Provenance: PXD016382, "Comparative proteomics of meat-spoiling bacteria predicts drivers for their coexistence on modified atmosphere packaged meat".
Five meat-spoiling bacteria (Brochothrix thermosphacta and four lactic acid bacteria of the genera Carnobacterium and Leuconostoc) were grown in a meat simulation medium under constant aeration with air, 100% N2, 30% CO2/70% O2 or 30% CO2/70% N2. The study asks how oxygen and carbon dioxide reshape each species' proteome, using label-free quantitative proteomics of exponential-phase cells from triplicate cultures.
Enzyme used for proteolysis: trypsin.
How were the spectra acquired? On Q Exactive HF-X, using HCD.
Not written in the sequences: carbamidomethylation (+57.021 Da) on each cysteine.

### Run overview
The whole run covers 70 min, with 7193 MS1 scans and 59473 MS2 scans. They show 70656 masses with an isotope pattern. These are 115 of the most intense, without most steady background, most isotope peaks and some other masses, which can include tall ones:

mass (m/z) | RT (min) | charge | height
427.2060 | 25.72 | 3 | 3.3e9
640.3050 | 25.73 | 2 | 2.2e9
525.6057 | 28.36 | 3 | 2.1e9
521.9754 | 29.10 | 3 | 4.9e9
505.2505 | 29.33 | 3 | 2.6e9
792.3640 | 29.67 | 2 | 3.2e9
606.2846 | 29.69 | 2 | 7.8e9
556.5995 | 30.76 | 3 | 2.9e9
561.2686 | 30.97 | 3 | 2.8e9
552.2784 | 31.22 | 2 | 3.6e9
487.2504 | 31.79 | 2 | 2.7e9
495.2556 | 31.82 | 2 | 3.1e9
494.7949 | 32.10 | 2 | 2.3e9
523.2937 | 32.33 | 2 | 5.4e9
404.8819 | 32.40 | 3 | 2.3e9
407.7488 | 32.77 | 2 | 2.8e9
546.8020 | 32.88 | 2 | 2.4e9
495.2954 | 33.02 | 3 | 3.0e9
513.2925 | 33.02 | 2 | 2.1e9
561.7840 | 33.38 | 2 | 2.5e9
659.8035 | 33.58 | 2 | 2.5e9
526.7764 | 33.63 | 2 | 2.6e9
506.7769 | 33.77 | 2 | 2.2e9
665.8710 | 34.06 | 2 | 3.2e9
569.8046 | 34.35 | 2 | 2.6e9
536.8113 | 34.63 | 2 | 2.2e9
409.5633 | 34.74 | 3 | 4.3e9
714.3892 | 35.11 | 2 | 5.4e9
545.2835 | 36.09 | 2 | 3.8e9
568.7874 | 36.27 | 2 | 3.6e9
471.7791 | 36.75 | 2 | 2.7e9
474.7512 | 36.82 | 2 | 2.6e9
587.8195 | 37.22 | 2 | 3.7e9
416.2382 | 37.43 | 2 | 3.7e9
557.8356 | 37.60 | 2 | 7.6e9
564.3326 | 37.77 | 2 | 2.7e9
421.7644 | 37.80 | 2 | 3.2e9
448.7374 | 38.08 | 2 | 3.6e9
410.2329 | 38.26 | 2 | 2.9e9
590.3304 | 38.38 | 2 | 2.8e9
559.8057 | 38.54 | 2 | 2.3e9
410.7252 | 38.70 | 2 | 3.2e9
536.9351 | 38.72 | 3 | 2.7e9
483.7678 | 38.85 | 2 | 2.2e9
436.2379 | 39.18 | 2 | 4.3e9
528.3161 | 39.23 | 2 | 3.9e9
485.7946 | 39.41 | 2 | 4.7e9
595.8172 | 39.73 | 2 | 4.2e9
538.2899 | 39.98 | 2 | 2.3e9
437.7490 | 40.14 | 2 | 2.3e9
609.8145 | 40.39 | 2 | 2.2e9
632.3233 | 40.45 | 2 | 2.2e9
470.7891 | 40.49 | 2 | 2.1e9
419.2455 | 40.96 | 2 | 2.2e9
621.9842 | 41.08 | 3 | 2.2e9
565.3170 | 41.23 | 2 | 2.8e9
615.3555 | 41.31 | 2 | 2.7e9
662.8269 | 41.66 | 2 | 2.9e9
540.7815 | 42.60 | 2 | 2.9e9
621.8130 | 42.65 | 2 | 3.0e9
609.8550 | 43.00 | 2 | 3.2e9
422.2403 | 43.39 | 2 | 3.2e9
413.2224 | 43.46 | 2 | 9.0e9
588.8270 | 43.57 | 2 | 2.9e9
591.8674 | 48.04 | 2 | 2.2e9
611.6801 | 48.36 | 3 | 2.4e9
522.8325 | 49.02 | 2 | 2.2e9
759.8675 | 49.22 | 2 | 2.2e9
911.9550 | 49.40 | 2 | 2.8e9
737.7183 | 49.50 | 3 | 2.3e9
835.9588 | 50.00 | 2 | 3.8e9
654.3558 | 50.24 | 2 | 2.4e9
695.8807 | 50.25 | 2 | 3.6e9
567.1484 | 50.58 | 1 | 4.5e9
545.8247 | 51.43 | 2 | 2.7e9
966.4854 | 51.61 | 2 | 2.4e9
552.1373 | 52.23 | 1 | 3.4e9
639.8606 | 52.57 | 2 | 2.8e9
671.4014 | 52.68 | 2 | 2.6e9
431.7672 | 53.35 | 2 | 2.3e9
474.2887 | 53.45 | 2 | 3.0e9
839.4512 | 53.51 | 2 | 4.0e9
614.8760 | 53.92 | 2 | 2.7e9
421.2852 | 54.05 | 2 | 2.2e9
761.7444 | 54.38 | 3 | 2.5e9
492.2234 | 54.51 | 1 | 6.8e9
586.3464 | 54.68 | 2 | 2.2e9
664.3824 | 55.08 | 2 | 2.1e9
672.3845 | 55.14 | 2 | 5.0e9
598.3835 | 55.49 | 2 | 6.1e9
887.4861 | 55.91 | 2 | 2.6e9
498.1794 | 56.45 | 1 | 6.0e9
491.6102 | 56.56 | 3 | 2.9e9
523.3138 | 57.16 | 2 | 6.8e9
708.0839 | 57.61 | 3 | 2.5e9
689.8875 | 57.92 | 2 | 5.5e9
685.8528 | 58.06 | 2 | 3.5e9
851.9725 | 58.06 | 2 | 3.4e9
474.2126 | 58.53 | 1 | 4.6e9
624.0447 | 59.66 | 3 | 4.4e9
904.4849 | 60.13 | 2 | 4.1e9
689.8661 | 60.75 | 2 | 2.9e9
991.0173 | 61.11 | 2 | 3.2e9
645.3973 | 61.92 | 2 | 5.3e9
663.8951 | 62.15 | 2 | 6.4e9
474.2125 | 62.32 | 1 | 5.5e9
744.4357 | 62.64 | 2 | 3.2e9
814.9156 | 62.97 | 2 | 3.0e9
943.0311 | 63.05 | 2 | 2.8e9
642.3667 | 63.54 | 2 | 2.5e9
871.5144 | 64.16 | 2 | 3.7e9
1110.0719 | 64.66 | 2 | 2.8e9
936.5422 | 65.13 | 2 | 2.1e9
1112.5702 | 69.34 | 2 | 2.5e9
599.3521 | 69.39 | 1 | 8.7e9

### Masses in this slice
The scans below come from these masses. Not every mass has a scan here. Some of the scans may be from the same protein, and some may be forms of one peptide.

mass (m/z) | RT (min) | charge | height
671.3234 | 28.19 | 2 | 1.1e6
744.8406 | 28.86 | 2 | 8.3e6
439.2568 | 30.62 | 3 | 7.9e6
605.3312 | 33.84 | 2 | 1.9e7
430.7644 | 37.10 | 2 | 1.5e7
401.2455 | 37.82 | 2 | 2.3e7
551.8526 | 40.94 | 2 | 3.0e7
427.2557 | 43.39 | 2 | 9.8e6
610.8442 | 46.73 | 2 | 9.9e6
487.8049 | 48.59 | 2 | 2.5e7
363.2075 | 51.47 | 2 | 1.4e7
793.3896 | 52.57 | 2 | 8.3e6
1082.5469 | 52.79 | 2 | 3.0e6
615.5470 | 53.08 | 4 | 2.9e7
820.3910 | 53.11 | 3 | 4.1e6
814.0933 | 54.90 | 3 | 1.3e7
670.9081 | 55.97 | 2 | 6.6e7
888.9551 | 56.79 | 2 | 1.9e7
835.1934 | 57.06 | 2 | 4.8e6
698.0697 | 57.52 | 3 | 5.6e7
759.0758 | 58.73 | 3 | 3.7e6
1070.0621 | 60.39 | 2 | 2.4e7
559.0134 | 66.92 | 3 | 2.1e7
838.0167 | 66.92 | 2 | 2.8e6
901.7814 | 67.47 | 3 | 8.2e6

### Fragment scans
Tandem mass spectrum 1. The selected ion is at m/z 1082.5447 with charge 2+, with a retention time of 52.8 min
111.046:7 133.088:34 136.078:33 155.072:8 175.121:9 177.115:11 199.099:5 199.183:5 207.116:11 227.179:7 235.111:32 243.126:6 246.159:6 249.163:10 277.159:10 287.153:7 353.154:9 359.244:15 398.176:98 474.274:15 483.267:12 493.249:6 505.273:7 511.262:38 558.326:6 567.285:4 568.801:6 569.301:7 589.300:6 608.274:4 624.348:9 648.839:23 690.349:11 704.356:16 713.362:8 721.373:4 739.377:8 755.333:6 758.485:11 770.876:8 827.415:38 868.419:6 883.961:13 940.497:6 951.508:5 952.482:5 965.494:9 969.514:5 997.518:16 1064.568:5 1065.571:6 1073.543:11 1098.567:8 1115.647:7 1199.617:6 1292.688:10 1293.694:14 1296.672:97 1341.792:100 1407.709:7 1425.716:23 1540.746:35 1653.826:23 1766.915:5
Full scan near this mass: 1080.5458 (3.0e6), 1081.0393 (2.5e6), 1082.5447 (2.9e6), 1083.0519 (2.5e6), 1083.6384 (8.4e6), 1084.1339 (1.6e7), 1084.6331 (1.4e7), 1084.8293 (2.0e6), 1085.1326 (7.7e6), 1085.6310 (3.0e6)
What each peak is: 136.078 (imm Y); 175.121 (y1+); 199.183 (internal-IL-CO); 207.116 (a2+); 227.179 (internal-IL); 235.111 (b2+); 246.159 (y2+); 249.163 (internal-YI-CO); 277.159 (internal-YI); 359.244 (y3+); 398.176 (b3+); 474.274 (y4+); 483.267 (a4+); 493.249 (b4-H2O+); 505.273 (internal-YILD); 511.262 (b4+); 589.300 (y5+); 624.348 (b5+); 648.839 (y12++); 690.349 (y6+); 704.356 (y13-H2O++); 713.362 (y13++); 739.377 (b6+); 770.876 (y14++); 827.415 (y7+); 868.419 (b7+); 883.961 (y16++); 940.497 (y8+); 965.494 (y17++); 997.518 (y9+); 1073.543 (precursor-H2O++); 1098.567 (y10+); 1199.617 (y11+); 1296.672 (y12+); 1407.709 (y13-H2O+); 1425.716 (y13+); 1540.746 (y14+); 1653.826 (y15+); 1766.915 (y16+)
Candidate sequences:
1. SFYILDEPTTGLHTDDIAR [99%]

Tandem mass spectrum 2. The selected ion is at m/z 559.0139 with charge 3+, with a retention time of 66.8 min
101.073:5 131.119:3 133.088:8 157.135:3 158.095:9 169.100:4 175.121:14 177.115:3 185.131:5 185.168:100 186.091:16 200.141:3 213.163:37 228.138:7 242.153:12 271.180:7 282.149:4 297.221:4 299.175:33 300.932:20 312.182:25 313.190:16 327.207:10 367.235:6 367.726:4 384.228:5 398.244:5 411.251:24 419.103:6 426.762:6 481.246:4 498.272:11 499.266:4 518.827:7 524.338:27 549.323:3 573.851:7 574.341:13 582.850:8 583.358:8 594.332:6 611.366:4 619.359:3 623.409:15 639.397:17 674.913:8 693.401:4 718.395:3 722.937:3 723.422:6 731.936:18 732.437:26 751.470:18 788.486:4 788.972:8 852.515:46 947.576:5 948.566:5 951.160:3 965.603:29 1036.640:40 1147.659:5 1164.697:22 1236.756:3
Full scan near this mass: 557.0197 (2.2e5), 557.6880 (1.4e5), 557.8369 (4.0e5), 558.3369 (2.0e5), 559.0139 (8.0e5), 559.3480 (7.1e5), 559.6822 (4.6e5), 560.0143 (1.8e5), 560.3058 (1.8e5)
What each peak is: 101.073 (imm Q); 157.135 (internal-AL-CO); 158.095 (y1-NH3+); 175.121 (y1+); 185.131 (internal-AL); 185.168 (a2+); 186.091 (internal-NA); 200.141 (internal-LN-CO); 213.163 (b2+); 228.138 (internal-LN); 242.153 (internal-LQ); 299.175 (internal-LNA); 312.182 (y2+); 313.190 (internal-ALQ); 327.207 (b3+); 367.726 (y6-NH3++); 384.228 (internal-ALQA); 398.244 (b4+); 411.251 (y3+); 426.762 (y7++); 518.827 (y9++); 524.338 (y4+); 573.851 (y10-H2O++); 574.341 (y10-NH3++); 582.850 (y10++); 623.409 (y5+); 639.397 (y11++); 674.913 (y12++); 693.401 (b7-NH3+); 722.937 (y13-H2O++); 723.422 (y13-NH3++); 731.936 (y13++); 732.437 (y13++ 13C); 751.470 (y6+); 788.486 (y14++); 852.515 (y7+); 948.566 (y8-NH3+); 965.603 (y8+); 1036.640 (y9+); 1164.697 (y10+)
Candidate sequences:
1. VLNALQALTQVLVHR [99%]

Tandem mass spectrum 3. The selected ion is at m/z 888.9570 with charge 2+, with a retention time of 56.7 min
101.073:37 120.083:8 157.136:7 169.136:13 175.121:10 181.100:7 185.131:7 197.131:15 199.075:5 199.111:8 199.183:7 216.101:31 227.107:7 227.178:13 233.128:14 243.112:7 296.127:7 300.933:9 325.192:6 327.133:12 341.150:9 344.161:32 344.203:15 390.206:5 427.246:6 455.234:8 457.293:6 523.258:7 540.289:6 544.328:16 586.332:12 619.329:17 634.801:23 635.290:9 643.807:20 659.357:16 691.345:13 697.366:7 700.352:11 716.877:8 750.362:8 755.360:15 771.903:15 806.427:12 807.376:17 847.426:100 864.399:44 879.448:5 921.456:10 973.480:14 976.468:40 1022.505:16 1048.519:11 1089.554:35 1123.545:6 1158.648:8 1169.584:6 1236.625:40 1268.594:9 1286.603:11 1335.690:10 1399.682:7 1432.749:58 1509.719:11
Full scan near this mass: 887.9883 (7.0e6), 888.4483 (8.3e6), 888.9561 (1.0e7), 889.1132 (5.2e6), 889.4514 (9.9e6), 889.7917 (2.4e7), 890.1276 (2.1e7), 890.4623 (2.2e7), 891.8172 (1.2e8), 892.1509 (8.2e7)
What each peak is: 101.073 (imm Q); 120.083 (imm F); 169.136 (internal-PV-CO); 175.121 (y1+); 197.131 (internal-PV); 199.075 (b2-NH3+); 199.111 (internal-EP-CO); 216.101 (b2+); 227.107 (internal-EP); 243.112 (internal-NQ); 325.192 (internal-QPV); 327.133 (b3-NH3+); 344.161 (b3+); 344.203 (internal-PVF); 390.206 (internal-FLE); 523.258 (b5-NH3+); 540.289 (b5+); 586.332 (internal-PVFLE); 619.329 (y5+); 716.877 (y12++); 771.903 (y13-H2O++); 847.426 (y7+); 879.448 (precursor-H2O++); 976.468 (y8+); 1089.554 (y9+); 1236.625 (y10+); 1335.690 (y11+); 1432.749 (y12+)
Candidate sequences:
1. TNQPVFLEPMPAFER via the M+1 peak [99%]

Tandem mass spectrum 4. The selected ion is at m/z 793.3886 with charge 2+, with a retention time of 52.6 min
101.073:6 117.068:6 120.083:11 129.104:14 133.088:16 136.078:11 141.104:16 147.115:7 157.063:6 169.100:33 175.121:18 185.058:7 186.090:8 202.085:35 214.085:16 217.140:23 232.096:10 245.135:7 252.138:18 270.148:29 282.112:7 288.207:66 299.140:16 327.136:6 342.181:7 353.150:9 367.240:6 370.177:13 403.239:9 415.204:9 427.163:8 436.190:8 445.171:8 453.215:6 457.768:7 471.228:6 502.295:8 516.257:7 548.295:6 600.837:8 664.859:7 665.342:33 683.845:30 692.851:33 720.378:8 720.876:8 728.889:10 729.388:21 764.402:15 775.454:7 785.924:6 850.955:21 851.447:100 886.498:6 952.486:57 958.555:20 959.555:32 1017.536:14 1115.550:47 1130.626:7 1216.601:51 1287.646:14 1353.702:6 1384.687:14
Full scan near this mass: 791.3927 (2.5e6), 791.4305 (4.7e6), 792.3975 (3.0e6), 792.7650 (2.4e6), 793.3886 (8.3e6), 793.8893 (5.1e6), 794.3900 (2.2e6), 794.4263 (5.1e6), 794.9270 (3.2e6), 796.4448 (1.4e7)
What each peak is: 120.083 (imm F); 136.078 (imm Y); 141.104 (internal-PA-CO); 169.100 (internal-PA); 175.121 (y1+); 185.058 (b2-NH3+); 202.085 (b2+); 252.138 (internal-PAT-H2O); 270.148 (internal-PAT); 282.112 (b3-NH3+); 288.207 (y2+); 299.140 (b3+); 342.181 (a4+); 353.150 (b4-NH3+); 370.177 (b4+); 403.239 (y3+); 453.215 (b5-H2O+); 471.228 (b5+); 683.845 (y12-H2O++); 692.851 (y12++); 764.402 (y6+); 952.486 (y8+); 1115.550 (y9+); 1216.601 (y10+); 1287.646 (y11+); 1384.687 (y12+)
Candidate sequences:
1. SNPATYTSVFDDIR [99%]

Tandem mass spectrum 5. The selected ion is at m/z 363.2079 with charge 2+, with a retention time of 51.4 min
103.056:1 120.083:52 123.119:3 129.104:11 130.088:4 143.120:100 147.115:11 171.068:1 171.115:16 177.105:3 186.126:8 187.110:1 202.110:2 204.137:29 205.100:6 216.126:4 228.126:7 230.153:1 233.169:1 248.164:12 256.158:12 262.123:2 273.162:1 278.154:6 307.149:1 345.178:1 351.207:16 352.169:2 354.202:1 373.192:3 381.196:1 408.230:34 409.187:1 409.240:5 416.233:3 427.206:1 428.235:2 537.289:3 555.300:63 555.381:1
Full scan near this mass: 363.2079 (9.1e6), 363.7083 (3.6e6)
What each peak is: 120.083 (imm F); 129.104 (y1-H2O+); 130.088 (y1-NH3+); 143.120 (a2+); 147.115 (y1+); 171.115 (b2+); 177.105 (internal-FG-CO); 186.126 (y2-H2O+); 187.110 (y2-NH3+); 204.137 (y2+); 205.100 (internal-FG); 262.123 (internal-GFG); 278.154 (y5++); 351.207 (y3+); 352.169 (internal-FGF); 354.202 (precursor-H2O++); 408.230 (y4+); 555.300 (y5+)
Candidate sequences:
1. GLFGFGK [50%]
2. GIFGFGK [50%]
The sequence fits with Ile and with Leu.

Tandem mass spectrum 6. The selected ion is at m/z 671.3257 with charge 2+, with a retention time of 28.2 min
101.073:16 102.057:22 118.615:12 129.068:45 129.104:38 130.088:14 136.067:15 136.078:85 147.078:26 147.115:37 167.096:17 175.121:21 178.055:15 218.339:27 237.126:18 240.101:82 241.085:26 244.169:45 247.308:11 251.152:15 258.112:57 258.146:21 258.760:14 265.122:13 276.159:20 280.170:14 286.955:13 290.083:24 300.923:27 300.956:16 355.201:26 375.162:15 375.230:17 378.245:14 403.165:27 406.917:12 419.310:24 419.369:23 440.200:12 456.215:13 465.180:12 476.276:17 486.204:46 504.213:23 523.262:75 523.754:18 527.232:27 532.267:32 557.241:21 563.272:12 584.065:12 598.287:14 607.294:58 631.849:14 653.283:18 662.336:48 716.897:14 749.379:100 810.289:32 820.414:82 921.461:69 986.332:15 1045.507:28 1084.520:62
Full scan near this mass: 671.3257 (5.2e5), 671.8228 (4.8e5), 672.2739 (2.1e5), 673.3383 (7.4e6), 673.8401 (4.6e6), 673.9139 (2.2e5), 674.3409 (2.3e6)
What each peak is: 101.073 (imm Q); 102.057 (a1+); 129.104 (y1-H2O+); 130.088 (y1-NH3+); 136.078 (imm Y); 147.115 (y1+); 237.126 (internal-YT-CO); 240.101 (b2-H2O+); 241.085 (b2-NH3+); 258.112 (b2+); 258.146 (y2-H2O+); 265.122 (internal-YT); 276.159 (y2+); 375.230 (y3+); 403.165 (b3-H2O+); 476.276 (y4+); 504.213 (b4-H2O+); 598.287 (y11-NH3++); 662.336 (y6+); 749.379 (y7+); 820.414 (y8+); 921.461 (y9+); 1084.520 (y10+)
Candidate sequences:
1. EQYTASGETVEK [90%]

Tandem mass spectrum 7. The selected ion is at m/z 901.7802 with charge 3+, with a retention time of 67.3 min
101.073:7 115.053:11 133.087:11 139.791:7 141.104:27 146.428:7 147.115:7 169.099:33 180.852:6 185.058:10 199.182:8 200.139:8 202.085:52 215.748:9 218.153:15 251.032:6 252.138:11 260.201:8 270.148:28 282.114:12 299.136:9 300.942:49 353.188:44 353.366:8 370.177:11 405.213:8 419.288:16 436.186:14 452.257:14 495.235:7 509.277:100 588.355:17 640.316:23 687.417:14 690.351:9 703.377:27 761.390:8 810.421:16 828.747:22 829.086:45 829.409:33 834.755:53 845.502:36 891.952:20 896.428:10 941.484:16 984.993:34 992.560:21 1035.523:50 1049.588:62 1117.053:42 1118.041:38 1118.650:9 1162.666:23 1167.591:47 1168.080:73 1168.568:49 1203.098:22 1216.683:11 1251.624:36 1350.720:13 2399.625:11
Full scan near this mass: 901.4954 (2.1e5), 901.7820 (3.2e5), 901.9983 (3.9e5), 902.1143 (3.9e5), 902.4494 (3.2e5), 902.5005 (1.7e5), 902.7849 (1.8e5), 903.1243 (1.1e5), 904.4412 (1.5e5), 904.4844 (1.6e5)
Relative to scan 4, the neutral mass is about 1117.56 Da heavier. Shared peaks include that scan's b2+, b3+ and b4+. Moved by the same mass, divided by the ion's charge: that scan's y12++ to 1251.624 (y22++ here).
What each peak is: 101.073 (imm Q); 147.115 (y1+); 185.058 (b2-NH3+); 202.085 (b2+); 218.153 (y2+); 252.138 (internal-PAT-H2O); 270.148 (internal-PAT); 282.114 (b3-NH3+); 299.136 (b3+); 370.177 (b4+); 690.351 (y6+); 703.377 (y12++); 761.390 (y7+); 834.755 (y22+++); 891.952 (y15++); 941.484 (y16++); 984.993 (y17++); 1035.523 (y18++); 1117.053 (y19++); 1167.591 (y20++); 1203.098 (y21++); 1251.624 (y22++)
Candidate sequences:
1. SNPATYTSVFDDIRDLFAQTNEAK [99%]

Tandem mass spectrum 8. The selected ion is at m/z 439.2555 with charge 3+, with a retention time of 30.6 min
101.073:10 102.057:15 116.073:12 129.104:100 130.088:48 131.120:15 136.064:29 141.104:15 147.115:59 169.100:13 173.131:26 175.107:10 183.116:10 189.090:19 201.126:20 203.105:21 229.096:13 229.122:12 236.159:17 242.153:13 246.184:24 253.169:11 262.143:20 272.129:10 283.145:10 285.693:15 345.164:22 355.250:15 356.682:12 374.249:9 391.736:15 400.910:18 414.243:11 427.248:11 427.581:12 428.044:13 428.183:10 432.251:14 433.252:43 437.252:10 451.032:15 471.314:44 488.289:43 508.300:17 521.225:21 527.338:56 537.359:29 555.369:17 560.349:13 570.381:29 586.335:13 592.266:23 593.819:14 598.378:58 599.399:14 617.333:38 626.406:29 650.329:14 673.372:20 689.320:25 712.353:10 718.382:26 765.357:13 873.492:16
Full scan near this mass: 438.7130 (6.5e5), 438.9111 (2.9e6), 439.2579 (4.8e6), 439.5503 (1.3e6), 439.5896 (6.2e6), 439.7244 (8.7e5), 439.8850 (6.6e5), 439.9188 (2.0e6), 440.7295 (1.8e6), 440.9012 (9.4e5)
What each peak is: 102.057 (imm E); 129.104 (y1-H2O+); 130.088 (y1-NH3+); 147.115 (y1+); 253.169 (b2-NH3+); 374.249 (y3+); 433.252 (precursor-H2O+++); 488.289 (y4+); 527.338 (b5+); 570.381 (a6+); 598.378 (b6+); 617.333 (y5+); 718.382 (y6+)
Candidate sequences:
1. IRVTGATENNLK [90%]

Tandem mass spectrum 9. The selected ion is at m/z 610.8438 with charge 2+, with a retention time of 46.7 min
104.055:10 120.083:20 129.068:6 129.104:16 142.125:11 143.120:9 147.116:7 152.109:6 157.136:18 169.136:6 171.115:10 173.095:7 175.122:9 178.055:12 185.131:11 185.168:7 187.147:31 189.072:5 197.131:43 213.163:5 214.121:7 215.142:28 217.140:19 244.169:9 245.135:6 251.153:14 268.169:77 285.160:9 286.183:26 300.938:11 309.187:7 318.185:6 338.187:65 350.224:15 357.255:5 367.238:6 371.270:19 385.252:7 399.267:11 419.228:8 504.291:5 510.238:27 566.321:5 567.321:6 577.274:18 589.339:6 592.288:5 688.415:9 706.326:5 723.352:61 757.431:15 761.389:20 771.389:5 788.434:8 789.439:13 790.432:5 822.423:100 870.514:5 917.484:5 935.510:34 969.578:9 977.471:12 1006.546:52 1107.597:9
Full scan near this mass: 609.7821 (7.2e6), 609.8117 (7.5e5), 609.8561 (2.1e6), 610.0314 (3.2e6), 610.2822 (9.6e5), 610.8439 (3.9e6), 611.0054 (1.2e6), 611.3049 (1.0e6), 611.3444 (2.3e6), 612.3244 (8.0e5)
What each peak is: 157.136 (internal-AI-CO); 173.095 (internal-TA); 175.122 (y1+); 185.131 (internal-AI); 185.168 (internal-IV-CO); 187.147 (a2+); 197.131 (b2-H2O+); 213.163 (internal-IV); 214.121 (internal-VN); 215.142 (b2+); 268.169 (b3-H2O+); 286.183 (b3+); 338.187 (y2+); 371.270 (a4+); 385.252 (internal-TAIV); 399.267 (b4+); 510.238 (y4+); 706.326 (y6-NH3+); 723.352 (y6+); 822.423 (y7+); 935.510 (y8+); 1006.546 (y9+); 1107.597 (y10+)
Candidate sequences:
1. LTAIVNVGDYR [99%]
Another precursor seems to contribute: VDKIVINMGVGDAVSNAK (3+), giving 147.116 (y1+); 419.228 (y4+); 589.339 (y6+); 761.389 (y8+); 917.484 (y10+)

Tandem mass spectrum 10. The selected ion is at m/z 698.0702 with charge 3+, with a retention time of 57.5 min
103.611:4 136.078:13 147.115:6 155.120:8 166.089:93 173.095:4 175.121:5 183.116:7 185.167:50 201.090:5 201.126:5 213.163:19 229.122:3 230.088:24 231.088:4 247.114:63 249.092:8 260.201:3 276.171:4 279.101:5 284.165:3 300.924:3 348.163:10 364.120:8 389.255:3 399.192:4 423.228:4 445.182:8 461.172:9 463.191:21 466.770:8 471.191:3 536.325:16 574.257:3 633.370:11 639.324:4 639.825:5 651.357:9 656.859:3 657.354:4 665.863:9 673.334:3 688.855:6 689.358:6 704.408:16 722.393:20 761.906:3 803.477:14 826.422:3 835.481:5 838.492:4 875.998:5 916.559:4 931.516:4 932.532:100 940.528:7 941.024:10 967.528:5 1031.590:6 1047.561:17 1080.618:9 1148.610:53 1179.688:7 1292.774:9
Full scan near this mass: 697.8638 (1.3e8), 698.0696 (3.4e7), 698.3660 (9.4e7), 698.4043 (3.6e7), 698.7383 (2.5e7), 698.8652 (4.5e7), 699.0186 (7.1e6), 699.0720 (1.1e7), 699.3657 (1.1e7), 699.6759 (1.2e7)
What each peak is: 147.115 (y1+); 185.167 (a2+); 213.163 (b2+); 260.201 (y2+); 838.492 (y7+); 875.998 (y16++); 931.516 (y17-H2O++); 940.528 (y17++); 941.024 (y17++ 13C); 967.528 (y8+); 1080.618 (y9+); 1179.688 (y10+); 1292.774 (y11+)
Candidate sequences:
1. LVESGNTVLVIEHNLDVIK [99%]
Another precursor seems to contribute: VM[+15.9949]TDPIADFLTR (2+), giving 175.121 (y1+); 247.114 (b2+); 276.171 (y2+); 348.163 (b3+); 389.255 (y3+); 463.191 (b4+); 536.325 (y4+); 651.357 (y5+); 673.334 (b6+); 722.393 (y6+); 835.481 (y7+); 932.532 (y8+); 1047.561 (y9+); 1148.610 (y10+)

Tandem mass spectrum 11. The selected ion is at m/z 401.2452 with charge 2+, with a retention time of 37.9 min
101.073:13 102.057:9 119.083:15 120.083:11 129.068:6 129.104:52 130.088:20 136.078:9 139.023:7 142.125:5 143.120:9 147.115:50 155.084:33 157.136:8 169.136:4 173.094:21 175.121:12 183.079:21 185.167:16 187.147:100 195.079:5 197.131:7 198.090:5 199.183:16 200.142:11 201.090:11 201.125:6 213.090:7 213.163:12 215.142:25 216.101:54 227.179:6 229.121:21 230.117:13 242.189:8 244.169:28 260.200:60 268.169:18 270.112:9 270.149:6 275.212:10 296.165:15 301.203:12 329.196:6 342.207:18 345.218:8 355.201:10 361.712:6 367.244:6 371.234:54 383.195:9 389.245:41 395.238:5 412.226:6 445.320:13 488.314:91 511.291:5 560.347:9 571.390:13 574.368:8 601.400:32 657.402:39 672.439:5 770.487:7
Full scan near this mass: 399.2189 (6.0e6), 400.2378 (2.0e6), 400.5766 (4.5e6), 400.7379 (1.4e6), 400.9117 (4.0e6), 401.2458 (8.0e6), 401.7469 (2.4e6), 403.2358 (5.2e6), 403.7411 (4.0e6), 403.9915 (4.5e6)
What each peak is: 102.057 (a1+); 129.104 (y1-H2O+); 130.088 (y1-NH3+); 147.115 (y1+); 173.094 (a2+); 183.079 (b2-H2O+); 201.090 (b2+); 242.189 (y2-H2O+); 260.200 (y2+); 296.165 (b3-H2O+); 301.203 (y5++); 342.207 (internal-IVE); 371.234 (y3-H2O+); 389.245 (y3+); 395.238 (b4-H2O+); 488.314 (y4+); 601.400 (y5+); 672.439 (y6+)
Candidate sequences:
1. EAIVEIK [99%]

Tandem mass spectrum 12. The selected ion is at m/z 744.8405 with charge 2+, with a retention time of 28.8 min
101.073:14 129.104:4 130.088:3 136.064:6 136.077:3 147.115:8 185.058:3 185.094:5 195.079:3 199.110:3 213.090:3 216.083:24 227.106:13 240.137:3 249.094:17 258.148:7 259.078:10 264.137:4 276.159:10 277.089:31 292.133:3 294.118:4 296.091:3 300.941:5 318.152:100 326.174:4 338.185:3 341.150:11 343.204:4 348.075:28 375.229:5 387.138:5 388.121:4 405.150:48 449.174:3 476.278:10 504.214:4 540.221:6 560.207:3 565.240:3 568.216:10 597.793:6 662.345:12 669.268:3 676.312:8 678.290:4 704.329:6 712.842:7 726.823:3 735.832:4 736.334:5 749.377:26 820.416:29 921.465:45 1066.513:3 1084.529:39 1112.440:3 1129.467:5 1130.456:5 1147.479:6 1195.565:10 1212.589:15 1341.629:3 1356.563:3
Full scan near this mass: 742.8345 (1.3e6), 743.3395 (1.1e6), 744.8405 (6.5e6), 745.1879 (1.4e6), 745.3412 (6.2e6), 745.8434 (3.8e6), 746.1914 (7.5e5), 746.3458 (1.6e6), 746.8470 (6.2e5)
Compared with scan 6, this peptide measures about 147.03 Da heavier. Recurring here: scan 6's y2+, y3+, y4+, y6+, y7+, y8+, y9+ and y10+. Moved by the same mass: scan 6's b2+ to 405.150 (b3+ here).
What each peak is: 101.073 (imm Q); 129.104 (y1-H2O+); 130.088 (y1-NH3+); 136.077 (imm Y); 147.115 (y1+); 213.090 (b2-CH4SO+); 249.094 (a2+); 258.148 (y2-H2O+); 259.078 (b2-H2O+); 264.137 (internal-QY-CO); 276.159 (y2+); 277.089 (b2+); 292.133 (internal-QY); 341.150 (b3-CH4SO+); 375.229 (y3+); 387.138 (b3-H2O+); 388.121 (b3-NH3+); 405.150 (b3+); 476.278 (y4+); 504.214 (b4-CH4SO+); 540.221 (a4+); 568.216 (b4+); 597.793 (y11-H2O++); 662.345 (y6+); 669.268 (b5+); 712.842 (precursor-CH4SO++); 735.832 (precursor-H2O++); 736.334 (precursor-NH3++); 749.377 (y7+); 820.416 (y8+); 921.465 (y9+); 1066.513 (y10-H2O+); 1084.529 (y10+); 1195.565 (y11-NH3+); 1212.589 (y11+); 1341.629 (y12+)
Candidate sequences:
1. M[+15.9949]EQYTASGETVEK [99%]

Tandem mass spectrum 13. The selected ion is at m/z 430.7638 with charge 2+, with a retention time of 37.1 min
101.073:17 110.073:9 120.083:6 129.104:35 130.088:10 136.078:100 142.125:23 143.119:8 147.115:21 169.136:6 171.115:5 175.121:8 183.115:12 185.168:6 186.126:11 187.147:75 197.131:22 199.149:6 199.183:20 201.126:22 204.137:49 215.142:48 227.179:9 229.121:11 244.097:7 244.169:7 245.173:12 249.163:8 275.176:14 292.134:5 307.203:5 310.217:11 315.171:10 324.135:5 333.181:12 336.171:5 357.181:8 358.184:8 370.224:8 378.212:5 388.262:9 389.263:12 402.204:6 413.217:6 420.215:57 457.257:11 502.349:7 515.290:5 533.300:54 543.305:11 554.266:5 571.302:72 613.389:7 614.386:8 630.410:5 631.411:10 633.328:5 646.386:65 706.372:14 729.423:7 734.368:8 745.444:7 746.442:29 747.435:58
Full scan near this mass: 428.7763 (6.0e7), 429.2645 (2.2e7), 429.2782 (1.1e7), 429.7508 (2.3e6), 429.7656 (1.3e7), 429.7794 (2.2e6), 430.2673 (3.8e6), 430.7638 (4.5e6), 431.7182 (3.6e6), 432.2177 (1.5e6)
What each peak is: 129.104 (y1-H2O+); 130.088 (y1-NH3+); 147.115 (y1+); 183.115 (internal-IS-H2O); 186.126 (y2-H2O+); 187.147 (a2+); 197.131 (b2-H2O+); 199.183 (internal-II-CO); 201.126 (internal-IS); 204.137 (y2+); 215.142 (b2+); 227.179 (internal-II); 310.217 (b3-H2O+); 315.171 (y3-H2O+); 333.181 (y3+); 402.204 (y4-H2O+); 420.215 (y4+); 515.290 (y5-H2O+); 533.300 (y5+); 646.386 (y6+); 729.423 (y7-H2O+); 747.435 (y7+)
Candidate sequences:
1. ITIISEGK [98%]

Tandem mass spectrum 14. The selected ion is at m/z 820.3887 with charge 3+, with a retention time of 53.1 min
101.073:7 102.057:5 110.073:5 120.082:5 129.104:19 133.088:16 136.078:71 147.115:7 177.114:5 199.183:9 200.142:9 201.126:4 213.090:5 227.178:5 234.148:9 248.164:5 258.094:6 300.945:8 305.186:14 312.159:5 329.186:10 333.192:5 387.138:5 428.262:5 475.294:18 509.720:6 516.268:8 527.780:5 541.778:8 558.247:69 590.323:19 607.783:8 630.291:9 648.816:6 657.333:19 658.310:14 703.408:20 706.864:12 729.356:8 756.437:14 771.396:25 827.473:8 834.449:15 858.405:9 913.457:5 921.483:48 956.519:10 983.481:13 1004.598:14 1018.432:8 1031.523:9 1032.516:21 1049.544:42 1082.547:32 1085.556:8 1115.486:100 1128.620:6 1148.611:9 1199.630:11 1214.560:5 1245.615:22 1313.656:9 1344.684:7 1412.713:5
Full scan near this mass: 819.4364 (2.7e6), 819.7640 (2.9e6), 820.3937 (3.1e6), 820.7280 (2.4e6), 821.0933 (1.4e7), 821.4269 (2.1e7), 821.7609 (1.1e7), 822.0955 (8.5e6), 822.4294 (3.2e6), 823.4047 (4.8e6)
What each peak is: 102.057 (imm E); 110.073 (imm H); 120.082 (imm F); 136.078 (imm Y); 213.090 (internal-PD); 258.094 (internal-PC); 312.159 (internal-PDV); 333.192 (y3+); 387.138 (internal-PCE); 509.720 (y8++); 541.778 (b9++); 558.247 (y9++); 607.783 (y10++); 630.291 (y5+); 658.310 (b5+); 729.356 (y6+); 771.396 (b6+); 858.405 (y7+); 983.481 (b8+); 1018.432 (y8+); 1082.547 (b9+); 1115.486 (y9+); 1214.560 (y10+); 1245.615 (b10+); 1344.684 (b11+)
Candidate sequences:
1. IEMHFLPDVYVPCEVCHGTR [90%]
Another precursor seems to contribute: AKVETQVAEENNVQSMIDGLASK (3+), giving 147.115 (y1+); 200.142 (b2+); 234.148 (y2+); 305.186 (y3+); 475.294 (y5+); 590.323 (y6+); 703.408 (y7+); 756.437 (b7+); 827.473 (b8+); 834.449 (y8+); 921.483 (y9+); 956.519 (b9+); 1049.544 (y10+); 1085.556 (b10+); 1148.611 (y11+); 1313.656 (b12+); 1412.713 (b13+)

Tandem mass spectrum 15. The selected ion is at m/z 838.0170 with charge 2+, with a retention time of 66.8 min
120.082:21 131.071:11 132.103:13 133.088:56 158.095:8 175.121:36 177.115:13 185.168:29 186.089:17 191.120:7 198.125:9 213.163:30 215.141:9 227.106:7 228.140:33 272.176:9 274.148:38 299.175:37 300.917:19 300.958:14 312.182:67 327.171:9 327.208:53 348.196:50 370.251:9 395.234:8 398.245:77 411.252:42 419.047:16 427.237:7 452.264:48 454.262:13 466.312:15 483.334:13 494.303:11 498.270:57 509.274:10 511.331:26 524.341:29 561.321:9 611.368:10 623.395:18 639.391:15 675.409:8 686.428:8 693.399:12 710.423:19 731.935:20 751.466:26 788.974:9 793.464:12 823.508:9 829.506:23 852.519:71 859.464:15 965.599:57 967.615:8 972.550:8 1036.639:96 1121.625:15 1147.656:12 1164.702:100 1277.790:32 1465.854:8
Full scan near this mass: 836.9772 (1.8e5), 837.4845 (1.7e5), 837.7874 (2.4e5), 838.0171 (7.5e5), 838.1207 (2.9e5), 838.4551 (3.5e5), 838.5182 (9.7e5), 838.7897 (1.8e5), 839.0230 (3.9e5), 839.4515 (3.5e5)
Same neutral mass as scan 2, in a different charge state and at about the same time. The peaks in common include that scan's y3+, y4+, y6+, y7+, y8+, y9+, y10+ and y13++.
What each peak is: 158.095 (y1-NH3+); 175.121 (y1+); 185.168 (a2+); 186.089 (internal-NA); 213.163 (b2+); 215.141 (internal-LT); 228.140 (internal-LN); 299.175 (internal-LNA); 312.182 (y2+); 327.208 (b3+); 370.251 (a4+); 398.245 (b4+); 411.252 (y3+); 427.237 (internal-NALQ); 483.334 (a5+); 494.303 (b5-NH3+); 511.331 (b5+); 524.341 (y4+); 639.391 (b6+); 693.399 (b7-NH3+); 710.423 (b7+); 731.935 (y13++); 751.466 (y6+); 823.508 (b8+); 829.506 (precursor-NH3++); 852.519 (y7+); 965.599 (y8+); 1036.639 (y9+); 1164.702 (y10+); 1277.790 (y11+)
Candidate sequences:
1. VLNALQALTQVLVHR [99%]

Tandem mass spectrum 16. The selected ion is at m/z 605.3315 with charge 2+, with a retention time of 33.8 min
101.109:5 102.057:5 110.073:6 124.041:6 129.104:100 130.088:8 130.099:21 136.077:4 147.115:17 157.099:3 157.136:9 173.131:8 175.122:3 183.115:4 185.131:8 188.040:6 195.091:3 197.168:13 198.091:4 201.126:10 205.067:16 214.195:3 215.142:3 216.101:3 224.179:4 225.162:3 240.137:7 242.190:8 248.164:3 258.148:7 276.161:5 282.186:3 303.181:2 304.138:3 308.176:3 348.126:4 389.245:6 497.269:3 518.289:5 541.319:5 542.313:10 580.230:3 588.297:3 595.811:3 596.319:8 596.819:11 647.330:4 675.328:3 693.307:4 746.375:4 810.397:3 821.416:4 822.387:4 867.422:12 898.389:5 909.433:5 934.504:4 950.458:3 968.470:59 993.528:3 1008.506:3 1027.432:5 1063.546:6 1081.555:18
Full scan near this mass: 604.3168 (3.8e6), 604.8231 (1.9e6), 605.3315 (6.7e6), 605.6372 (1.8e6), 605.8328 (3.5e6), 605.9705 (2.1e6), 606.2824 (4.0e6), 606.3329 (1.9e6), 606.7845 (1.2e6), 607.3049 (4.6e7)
What each peak is: 101.109 (a1+); 102.057 (imm E); 129.104 (y1-H2O+); 130.088 (y1-NH3+); 136.077 (imm Y); 147.115 (y1+); 214.195 (a2+); 224.179 (b2-H2O+); 225.162 (b2-NH3+); 242.190 (b2+); 258.148 (y2-H2O+); 276.161 (y2+); 389.245 (y3+); 518.289 (y4+); 596.319 (precursor-H2O++); 596.819 (precursor-NH3++); 647.330 (y5+); 810.397 (y6+); 821.416 (b7+); 867.422 (y7+); 934.504 (b8+); 950.458 (y8-H2O+); 968.470 (y8+); 1063.546 (b9+); 1081.555 (y9+)
Candidate sequences:
1. KITGYEELEK [99%]

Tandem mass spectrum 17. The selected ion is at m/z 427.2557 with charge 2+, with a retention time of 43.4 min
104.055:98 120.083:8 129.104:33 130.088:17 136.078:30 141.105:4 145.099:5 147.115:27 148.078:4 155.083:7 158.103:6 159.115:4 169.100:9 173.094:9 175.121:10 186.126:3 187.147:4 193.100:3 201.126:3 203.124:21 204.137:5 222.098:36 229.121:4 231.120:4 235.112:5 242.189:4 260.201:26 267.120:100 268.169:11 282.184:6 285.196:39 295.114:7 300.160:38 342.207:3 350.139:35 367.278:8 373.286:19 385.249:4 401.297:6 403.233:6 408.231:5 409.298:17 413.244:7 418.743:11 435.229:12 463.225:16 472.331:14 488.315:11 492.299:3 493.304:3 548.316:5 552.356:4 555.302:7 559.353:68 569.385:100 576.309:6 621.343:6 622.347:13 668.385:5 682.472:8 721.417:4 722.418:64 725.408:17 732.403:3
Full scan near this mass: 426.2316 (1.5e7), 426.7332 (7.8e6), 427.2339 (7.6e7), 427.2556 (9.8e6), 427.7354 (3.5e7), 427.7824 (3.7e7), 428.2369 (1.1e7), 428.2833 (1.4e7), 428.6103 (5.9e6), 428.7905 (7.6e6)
What each peak is: 120.083 (imm F); 129.104 (y1-H2O+); 130.088 (y1-NH3+); 147.115 (y1+); 169.100 (b2-NH3+); 186.126 (b2+); 204.137 (y2+); 282.184 (b3-NH3+); 408.231 (y4+); 418.743 (precursor-NH3++); 555.302 (y5+); 668.385 (y6+); 725.408 (y7+)
Candidate sequences:
1. KGIFGFGK [45%]
2. KGLFGFGK [45%]
The sequence fits with Ile and with Leu.
Another precursor seems to contribute: MYADLIK (2+), giving 260.201 (y2+); 295.114 (b2+); 373.286 (y3+); 488.315 (y4+); 559.353 (y5+); 722.418 (y6+)

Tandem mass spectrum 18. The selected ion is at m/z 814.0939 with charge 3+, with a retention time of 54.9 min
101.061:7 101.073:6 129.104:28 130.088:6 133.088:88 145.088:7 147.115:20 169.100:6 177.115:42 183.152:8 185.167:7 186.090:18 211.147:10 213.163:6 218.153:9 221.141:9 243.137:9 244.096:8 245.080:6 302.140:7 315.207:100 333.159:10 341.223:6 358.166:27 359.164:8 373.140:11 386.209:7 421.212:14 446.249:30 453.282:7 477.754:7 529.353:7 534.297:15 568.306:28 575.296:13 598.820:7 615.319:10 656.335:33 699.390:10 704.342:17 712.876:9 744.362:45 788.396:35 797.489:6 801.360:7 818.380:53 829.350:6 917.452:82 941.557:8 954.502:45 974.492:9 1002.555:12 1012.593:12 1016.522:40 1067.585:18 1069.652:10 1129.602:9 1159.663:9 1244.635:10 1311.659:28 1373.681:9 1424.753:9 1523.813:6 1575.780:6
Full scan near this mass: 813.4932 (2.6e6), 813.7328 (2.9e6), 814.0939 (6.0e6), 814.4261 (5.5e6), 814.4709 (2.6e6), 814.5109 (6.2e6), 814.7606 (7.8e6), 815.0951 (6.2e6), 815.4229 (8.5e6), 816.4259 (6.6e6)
What each peak is: 101.073 (imm Q); 129.104 (y1-H2O+); 130.088 (y1-NH3+); 147.115 (y1+); 169.100 (internal-PA); 183.152 (internal-PL-CO); 211.147 (internal-PL); 218.153 (y2+); 243.137 (internal-LE); 244.096 (internal-NE); 245.080 (internal-ED); 315.207 (y3+); 358.166 (internal-LED); 359.164 (internal-QET); 373.140 (internal-NEE); 386.209 (b3+); 421.212 (b7++); 446.249 (y4+); 477.754 (b8++); 534.297 (b9++); 568.306 (internal-PLLED); 575.296 (y5+); 598.820 (b10++); 615.319 (b5+); 656.335 (b11++); 704.342 (y6+); 712.876 (b12++); 744.362 (b6+); 801.360 (y7-NH3+); 818.380 (y7+); 917.452 (y8+); 954.502 (b8+); 1016.522 (y9+); 1067.585 (b9+); 1129.602 (y10+); 1244.635 (y11+); 1311.659 (b11+); 1373.681 (y12+); 1424.753 (b12+); 1523.813 (b13+)
Candidate sequences:
1. KQETQEPLLEDLVVNEEMPAK [99%]
Another precursor seems to contribute: IVQQFATDINPLIR (2+), giving 213.163 (b2+); 341.223 (b3+); 941.557 (y8+); 1012.593 (y9+); 1159.663 (y10+)

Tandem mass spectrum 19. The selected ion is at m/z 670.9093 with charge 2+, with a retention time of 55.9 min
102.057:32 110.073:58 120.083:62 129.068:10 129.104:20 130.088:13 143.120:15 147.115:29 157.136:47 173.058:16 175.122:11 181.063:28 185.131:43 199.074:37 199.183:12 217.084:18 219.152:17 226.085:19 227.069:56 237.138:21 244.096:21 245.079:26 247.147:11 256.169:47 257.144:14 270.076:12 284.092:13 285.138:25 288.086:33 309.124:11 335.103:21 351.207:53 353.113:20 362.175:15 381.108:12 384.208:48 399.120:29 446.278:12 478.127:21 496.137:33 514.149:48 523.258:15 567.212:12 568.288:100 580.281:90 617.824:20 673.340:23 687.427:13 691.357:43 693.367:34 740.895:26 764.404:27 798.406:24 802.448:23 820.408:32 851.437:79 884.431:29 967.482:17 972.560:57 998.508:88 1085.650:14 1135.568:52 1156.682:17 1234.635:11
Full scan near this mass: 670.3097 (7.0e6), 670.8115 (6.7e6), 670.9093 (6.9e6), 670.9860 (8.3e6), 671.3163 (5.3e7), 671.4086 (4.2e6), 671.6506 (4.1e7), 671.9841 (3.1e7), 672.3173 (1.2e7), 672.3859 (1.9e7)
What each peak is: 157.136 (a2+); 175.122 (y1+); 185.131 (b2+); 256.169 (b3+); 446.278 (y4+); 687.427 (y6+); 802.448 (y7+); 972.560 (y9+); 1085.650 (y10+); 1156.682 (y11+)
Candidate sequences:
1. AIAIGLDQLGITR [90%]
Another precursor seems to contribute: ENGDDVFVHFSAIGGDGFK (3+), giving 147.115 (y1+); 244.096 (b2+); 351.207 (y3+); 523.258 (y5+); 580.281 (y6+); 693.367 (y7+); 764.404 (y8+); 851.437 (y9+); 998.508 (y10+); 1135.568 (y11+); 1234.635 (y12+)

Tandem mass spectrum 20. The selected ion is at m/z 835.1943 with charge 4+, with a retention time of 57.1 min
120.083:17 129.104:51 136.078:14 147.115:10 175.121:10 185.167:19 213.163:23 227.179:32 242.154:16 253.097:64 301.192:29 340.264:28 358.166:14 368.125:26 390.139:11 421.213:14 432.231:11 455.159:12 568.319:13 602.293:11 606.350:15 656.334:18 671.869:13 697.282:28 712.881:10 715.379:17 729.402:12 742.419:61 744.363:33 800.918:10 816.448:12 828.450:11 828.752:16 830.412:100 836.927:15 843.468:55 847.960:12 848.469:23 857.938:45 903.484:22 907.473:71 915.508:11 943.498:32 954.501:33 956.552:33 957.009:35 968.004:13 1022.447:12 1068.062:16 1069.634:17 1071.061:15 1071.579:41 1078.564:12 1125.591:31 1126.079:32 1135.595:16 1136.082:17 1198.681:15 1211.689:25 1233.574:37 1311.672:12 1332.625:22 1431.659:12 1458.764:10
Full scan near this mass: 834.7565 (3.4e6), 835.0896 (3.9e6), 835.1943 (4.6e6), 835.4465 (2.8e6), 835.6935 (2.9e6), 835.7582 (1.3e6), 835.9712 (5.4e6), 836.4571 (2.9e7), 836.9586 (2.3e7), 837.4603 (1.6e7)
What each peak is: 120.083 (b2-H2O++); 175.121 (y1+); 358.166 (internal-LED); 390.139 (internal-EEM); 421.213 (b7++); 432.231 (y3+); 606.350 (y10++); 656.334 (b11++); 671.869 (y11++); 712.881 (b12++); 744.363 (b6+); 800.918 (y13++); 857.938 (y14++); 907.473 (y15++); 915.508 (y7+); 954.501 (b8+); 957.009 (y16++); 1071.061 (y18++); 1135.595 (y19++); 1211.689 (y10+); 1311.672 (b11+)
Candidate sequences:
1. KQETQEPLLEDLVVNEEMPAKEIQLEQR via the M+1 peak [90%]

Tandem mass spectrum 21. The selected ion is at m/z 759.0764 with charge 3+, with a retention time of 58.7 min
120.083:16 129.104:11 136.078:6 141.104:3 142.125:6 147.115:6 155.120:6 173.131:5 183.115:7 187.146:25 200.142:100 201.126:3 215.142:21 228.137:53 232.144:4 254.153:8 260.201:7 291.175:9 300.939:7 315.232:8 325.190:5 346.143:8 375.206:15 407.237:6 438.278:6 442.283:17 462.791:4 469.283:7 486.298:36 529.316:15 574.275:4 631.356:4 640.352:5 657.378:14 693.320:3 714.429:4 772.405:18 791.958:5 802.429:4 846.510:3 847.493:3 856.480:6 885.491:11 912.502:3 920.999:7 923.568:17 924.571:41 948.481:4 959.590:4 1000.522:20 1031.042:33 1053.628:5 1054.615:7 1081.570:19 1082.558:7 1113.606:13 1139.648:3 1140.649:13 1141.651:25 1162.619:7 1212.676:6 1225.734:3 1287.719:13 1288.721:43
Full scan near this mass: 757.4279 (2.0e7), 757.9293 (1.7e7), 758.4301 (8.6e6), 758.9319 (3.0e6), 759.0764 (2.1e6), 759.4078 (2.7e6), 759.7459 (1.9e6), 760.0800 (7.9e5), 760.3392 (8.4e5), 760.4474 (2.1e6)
What each peak is: 136.078 (imm Y); 187.146 (a2+); 215.142 (b2+); 232.144 (y2+); 254.153 (b3-H2O+); 442.283 (y4+); 529.316 (y5+); 640.352 (y6-NH3+); 657.378 (y6+); 693.320 (b6+); 772.405 (y7+); 791.958 (y14++); 856.480 (y15++); 885.491 (y8+); 920.999 (y16++); 1000.522 (y9+); 1031.042 (y18++); 1081.570 (y19++); 1113.606 (y10+); 1162.619 (b10+); 1212.676 (y11+)
Candidate sequences:
1. ITGYEELEKVIDIDQSPIGR [99%]

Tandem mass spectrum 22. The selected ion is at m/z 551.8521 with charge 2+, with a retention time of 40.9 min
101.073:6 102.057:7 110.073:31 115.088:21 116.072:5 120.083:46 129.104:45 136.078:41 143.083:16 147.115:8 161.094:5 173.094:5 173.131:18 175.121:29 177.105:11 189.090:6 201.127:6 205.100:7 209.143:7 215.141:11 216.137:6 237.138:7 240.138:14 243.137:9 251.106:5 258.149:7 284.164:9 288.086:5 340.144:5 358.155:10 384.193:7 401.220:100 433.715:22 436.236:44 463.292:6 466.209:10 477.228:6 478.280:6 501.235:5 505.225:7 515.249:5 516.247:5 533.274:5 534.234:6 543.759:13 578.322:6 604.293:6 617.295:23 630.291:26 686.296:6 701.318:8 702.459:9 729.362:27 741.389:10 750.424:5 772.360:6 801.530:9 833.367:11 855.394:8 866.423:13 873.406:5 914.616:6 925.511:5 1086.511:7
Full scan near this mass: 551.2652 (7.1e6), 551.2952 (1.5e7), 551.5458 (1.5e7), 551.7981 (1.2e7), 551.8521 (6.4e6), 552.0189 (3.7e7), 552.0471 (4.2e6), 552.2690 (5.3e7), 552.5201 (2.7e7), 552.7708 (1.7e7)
What each peak is: 129.104 (y1-H2O+); 147.115 (y1+); 161.094 (a2+); 189.090 (b2+); 284.164 (b3-H2O+); 702.459 (y6+); 801.530 (y7+); 914.616 (y8+)
Candidate sequences:
1. STLVNSILKK [90%]
Another precursor seems to contribute: IEATTNKEVYQALYDTSKK (4+), giving 243.137 (b2+); 463.292 (y4+); 578.322 (y5+); 741.389 (y6+); 925.511 (y8+)

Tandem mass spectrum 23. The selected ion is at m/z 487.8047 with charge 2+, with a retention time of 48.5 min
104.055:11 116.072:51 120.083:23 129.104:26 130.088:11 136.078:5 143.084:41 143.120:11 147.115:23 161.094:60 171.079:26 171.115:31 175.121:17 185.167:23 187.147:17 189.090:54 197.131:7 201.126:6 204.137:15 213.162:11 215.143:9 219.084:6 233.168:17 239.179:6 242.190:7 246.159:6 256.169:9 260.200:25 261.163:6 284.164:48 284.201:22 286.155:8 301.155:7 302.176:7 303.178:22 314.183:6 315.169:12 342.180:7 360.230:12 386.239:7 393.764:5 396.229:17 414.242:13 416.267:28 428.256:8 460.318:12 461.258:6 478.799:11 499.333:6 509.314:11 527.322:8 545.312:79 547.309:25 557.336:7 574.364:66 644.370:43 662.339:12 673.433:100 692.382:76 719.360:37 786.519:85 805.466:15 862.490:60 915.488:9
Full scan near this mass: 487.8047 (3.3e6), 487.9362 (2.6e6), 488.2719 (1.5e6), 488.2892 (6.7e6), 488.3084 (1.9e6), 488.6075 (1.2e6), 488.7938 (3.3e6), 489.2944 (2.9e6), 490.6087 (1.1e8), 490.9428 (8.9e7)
Compared with scan 22, the neutral mass is about 128.09 Da lighter. The peaks in common include scan 22's b2+ and y1+. Moved by the same mass: scan 22's y6+ to 574.364 (y5+ here), y7+ to 673.433 (y6+ here), y8+ to 786.519 (y7+ here).
What each peak is: 129.104 (y1-H2O+); 130.088 (y1-NH3+); 147.115 (y1+); 161.094 (a2+); 171.079 (b2-H2O+); 189.090 (b2+); 260.200 (y2+); 284.164 (b3-H2O+); 301.155 (internal-VNS); 302.176 (b3+); 315.169 (internal-NSI); 393.764 (y7++); 414.242 (internal-LVNS); 428.256 (internal-TLVN); 460.318 (y4+); 478.799 (precursor-H2O++); 557.336 (y5-NH3+); 574.364 (y5+); 673.433 (y6+); 786.519 (y7+)
Candidate sequences:
1. STLVNSILK [99%]
Another precursor seems to contribute: KLSISDVGDMIQR (3+), giving 175.121 (y1+); 242.190 (b2+); 416.267 (y3+); 547.309 (y4+); 644.370 (b6+); 662.339 (y5+); 719.360 (y6+); 915.488 (b9+)

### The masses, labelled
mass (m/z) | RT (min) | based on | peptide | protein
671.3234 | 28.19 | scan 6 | EQYTASGETVEK | khpB
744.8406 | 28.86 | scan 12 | M[+15.9949]EQYTASGETVEK | khpB
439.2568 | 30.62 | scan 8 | IRVTGATENNLK | uvrA
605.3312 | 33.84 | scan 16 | KITGYEELEK | uvrA
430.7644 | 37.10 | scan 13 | ITIISEGK | khpB
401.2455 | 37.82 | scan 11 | EAIVEIK | khpB
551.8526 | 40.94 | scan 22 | STLVNSILKK | uvrA
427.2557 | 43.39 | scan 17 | KGIFGFGK (I or L uncertain) | khpB
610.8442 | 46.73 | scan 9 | LTAIVNVGDYR | khpB
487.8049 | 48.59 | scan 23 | STLVNSILK | uvrA
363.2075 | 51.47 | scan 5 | GLFGFGK (I or L uncertain) | khpB
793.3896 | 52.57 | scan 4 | SNPATYTSVFDDIR | uvrA
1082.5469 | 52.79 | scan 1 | SFYILDEPTTGLHTDDIAR | uvrA
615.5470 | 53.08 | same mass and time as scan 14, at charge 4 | IEMHFLPDVYVPCEVCHGTR | uvrA
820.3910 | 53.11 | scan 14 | IEMHFLPDVYVPCEVCHGTR | uvrA
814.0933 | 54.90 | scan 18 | KQETQEPLLEDLVVNEEMPAK | khpB
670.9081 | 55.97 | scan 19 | AIAIGLDQLGITR | khpB
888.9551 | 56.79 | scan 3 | TNQPVFLEPMPAFER via the M+1 peak | khpB
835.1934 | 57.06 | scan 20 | KQETQEPLLEDLVVNEEMPAKEIQLEQR via the M+1 peak | khpB
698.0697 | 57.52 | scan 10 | LVESGNTVLVIEHNLDVIK | uvrA
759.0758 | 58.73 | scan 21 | ITGYEELEKVIDIDQSPIGR | uvrA
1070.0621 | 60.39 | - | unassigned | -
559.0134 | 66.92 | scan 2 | VLNALQALTQVLVHR | khpB
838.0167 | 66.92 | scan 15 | VLNALQALTQVLVHR | khpB
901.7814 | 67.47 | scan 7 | SNPATYTSVFDDIRDLFAQTNEAK | uvrA

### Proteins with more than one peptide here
- Scans 1, 4, 7, 8, 10, 14, 16, 21, 22 and 23: 10 peptides of UvrABC system protein A (uvrA, A0A2R7ZYT8). These scans cover residues 612-623, 646-655, 673-693, 697-720, 749-768, 850-868 and 876-894 of its 947 residues.
- Scans 2, 3, 5, 6, 9, 11, 12, 13, 15, 17, 18, 19 and 20: 12 peptides of RNA-binding protein KhpB (khpB, A0A7Z8CZI5). These scans cover residues 1-26, 31-46, 48-54, 61-88, 142-156, 162-172 and 193-207 of its 242 residues.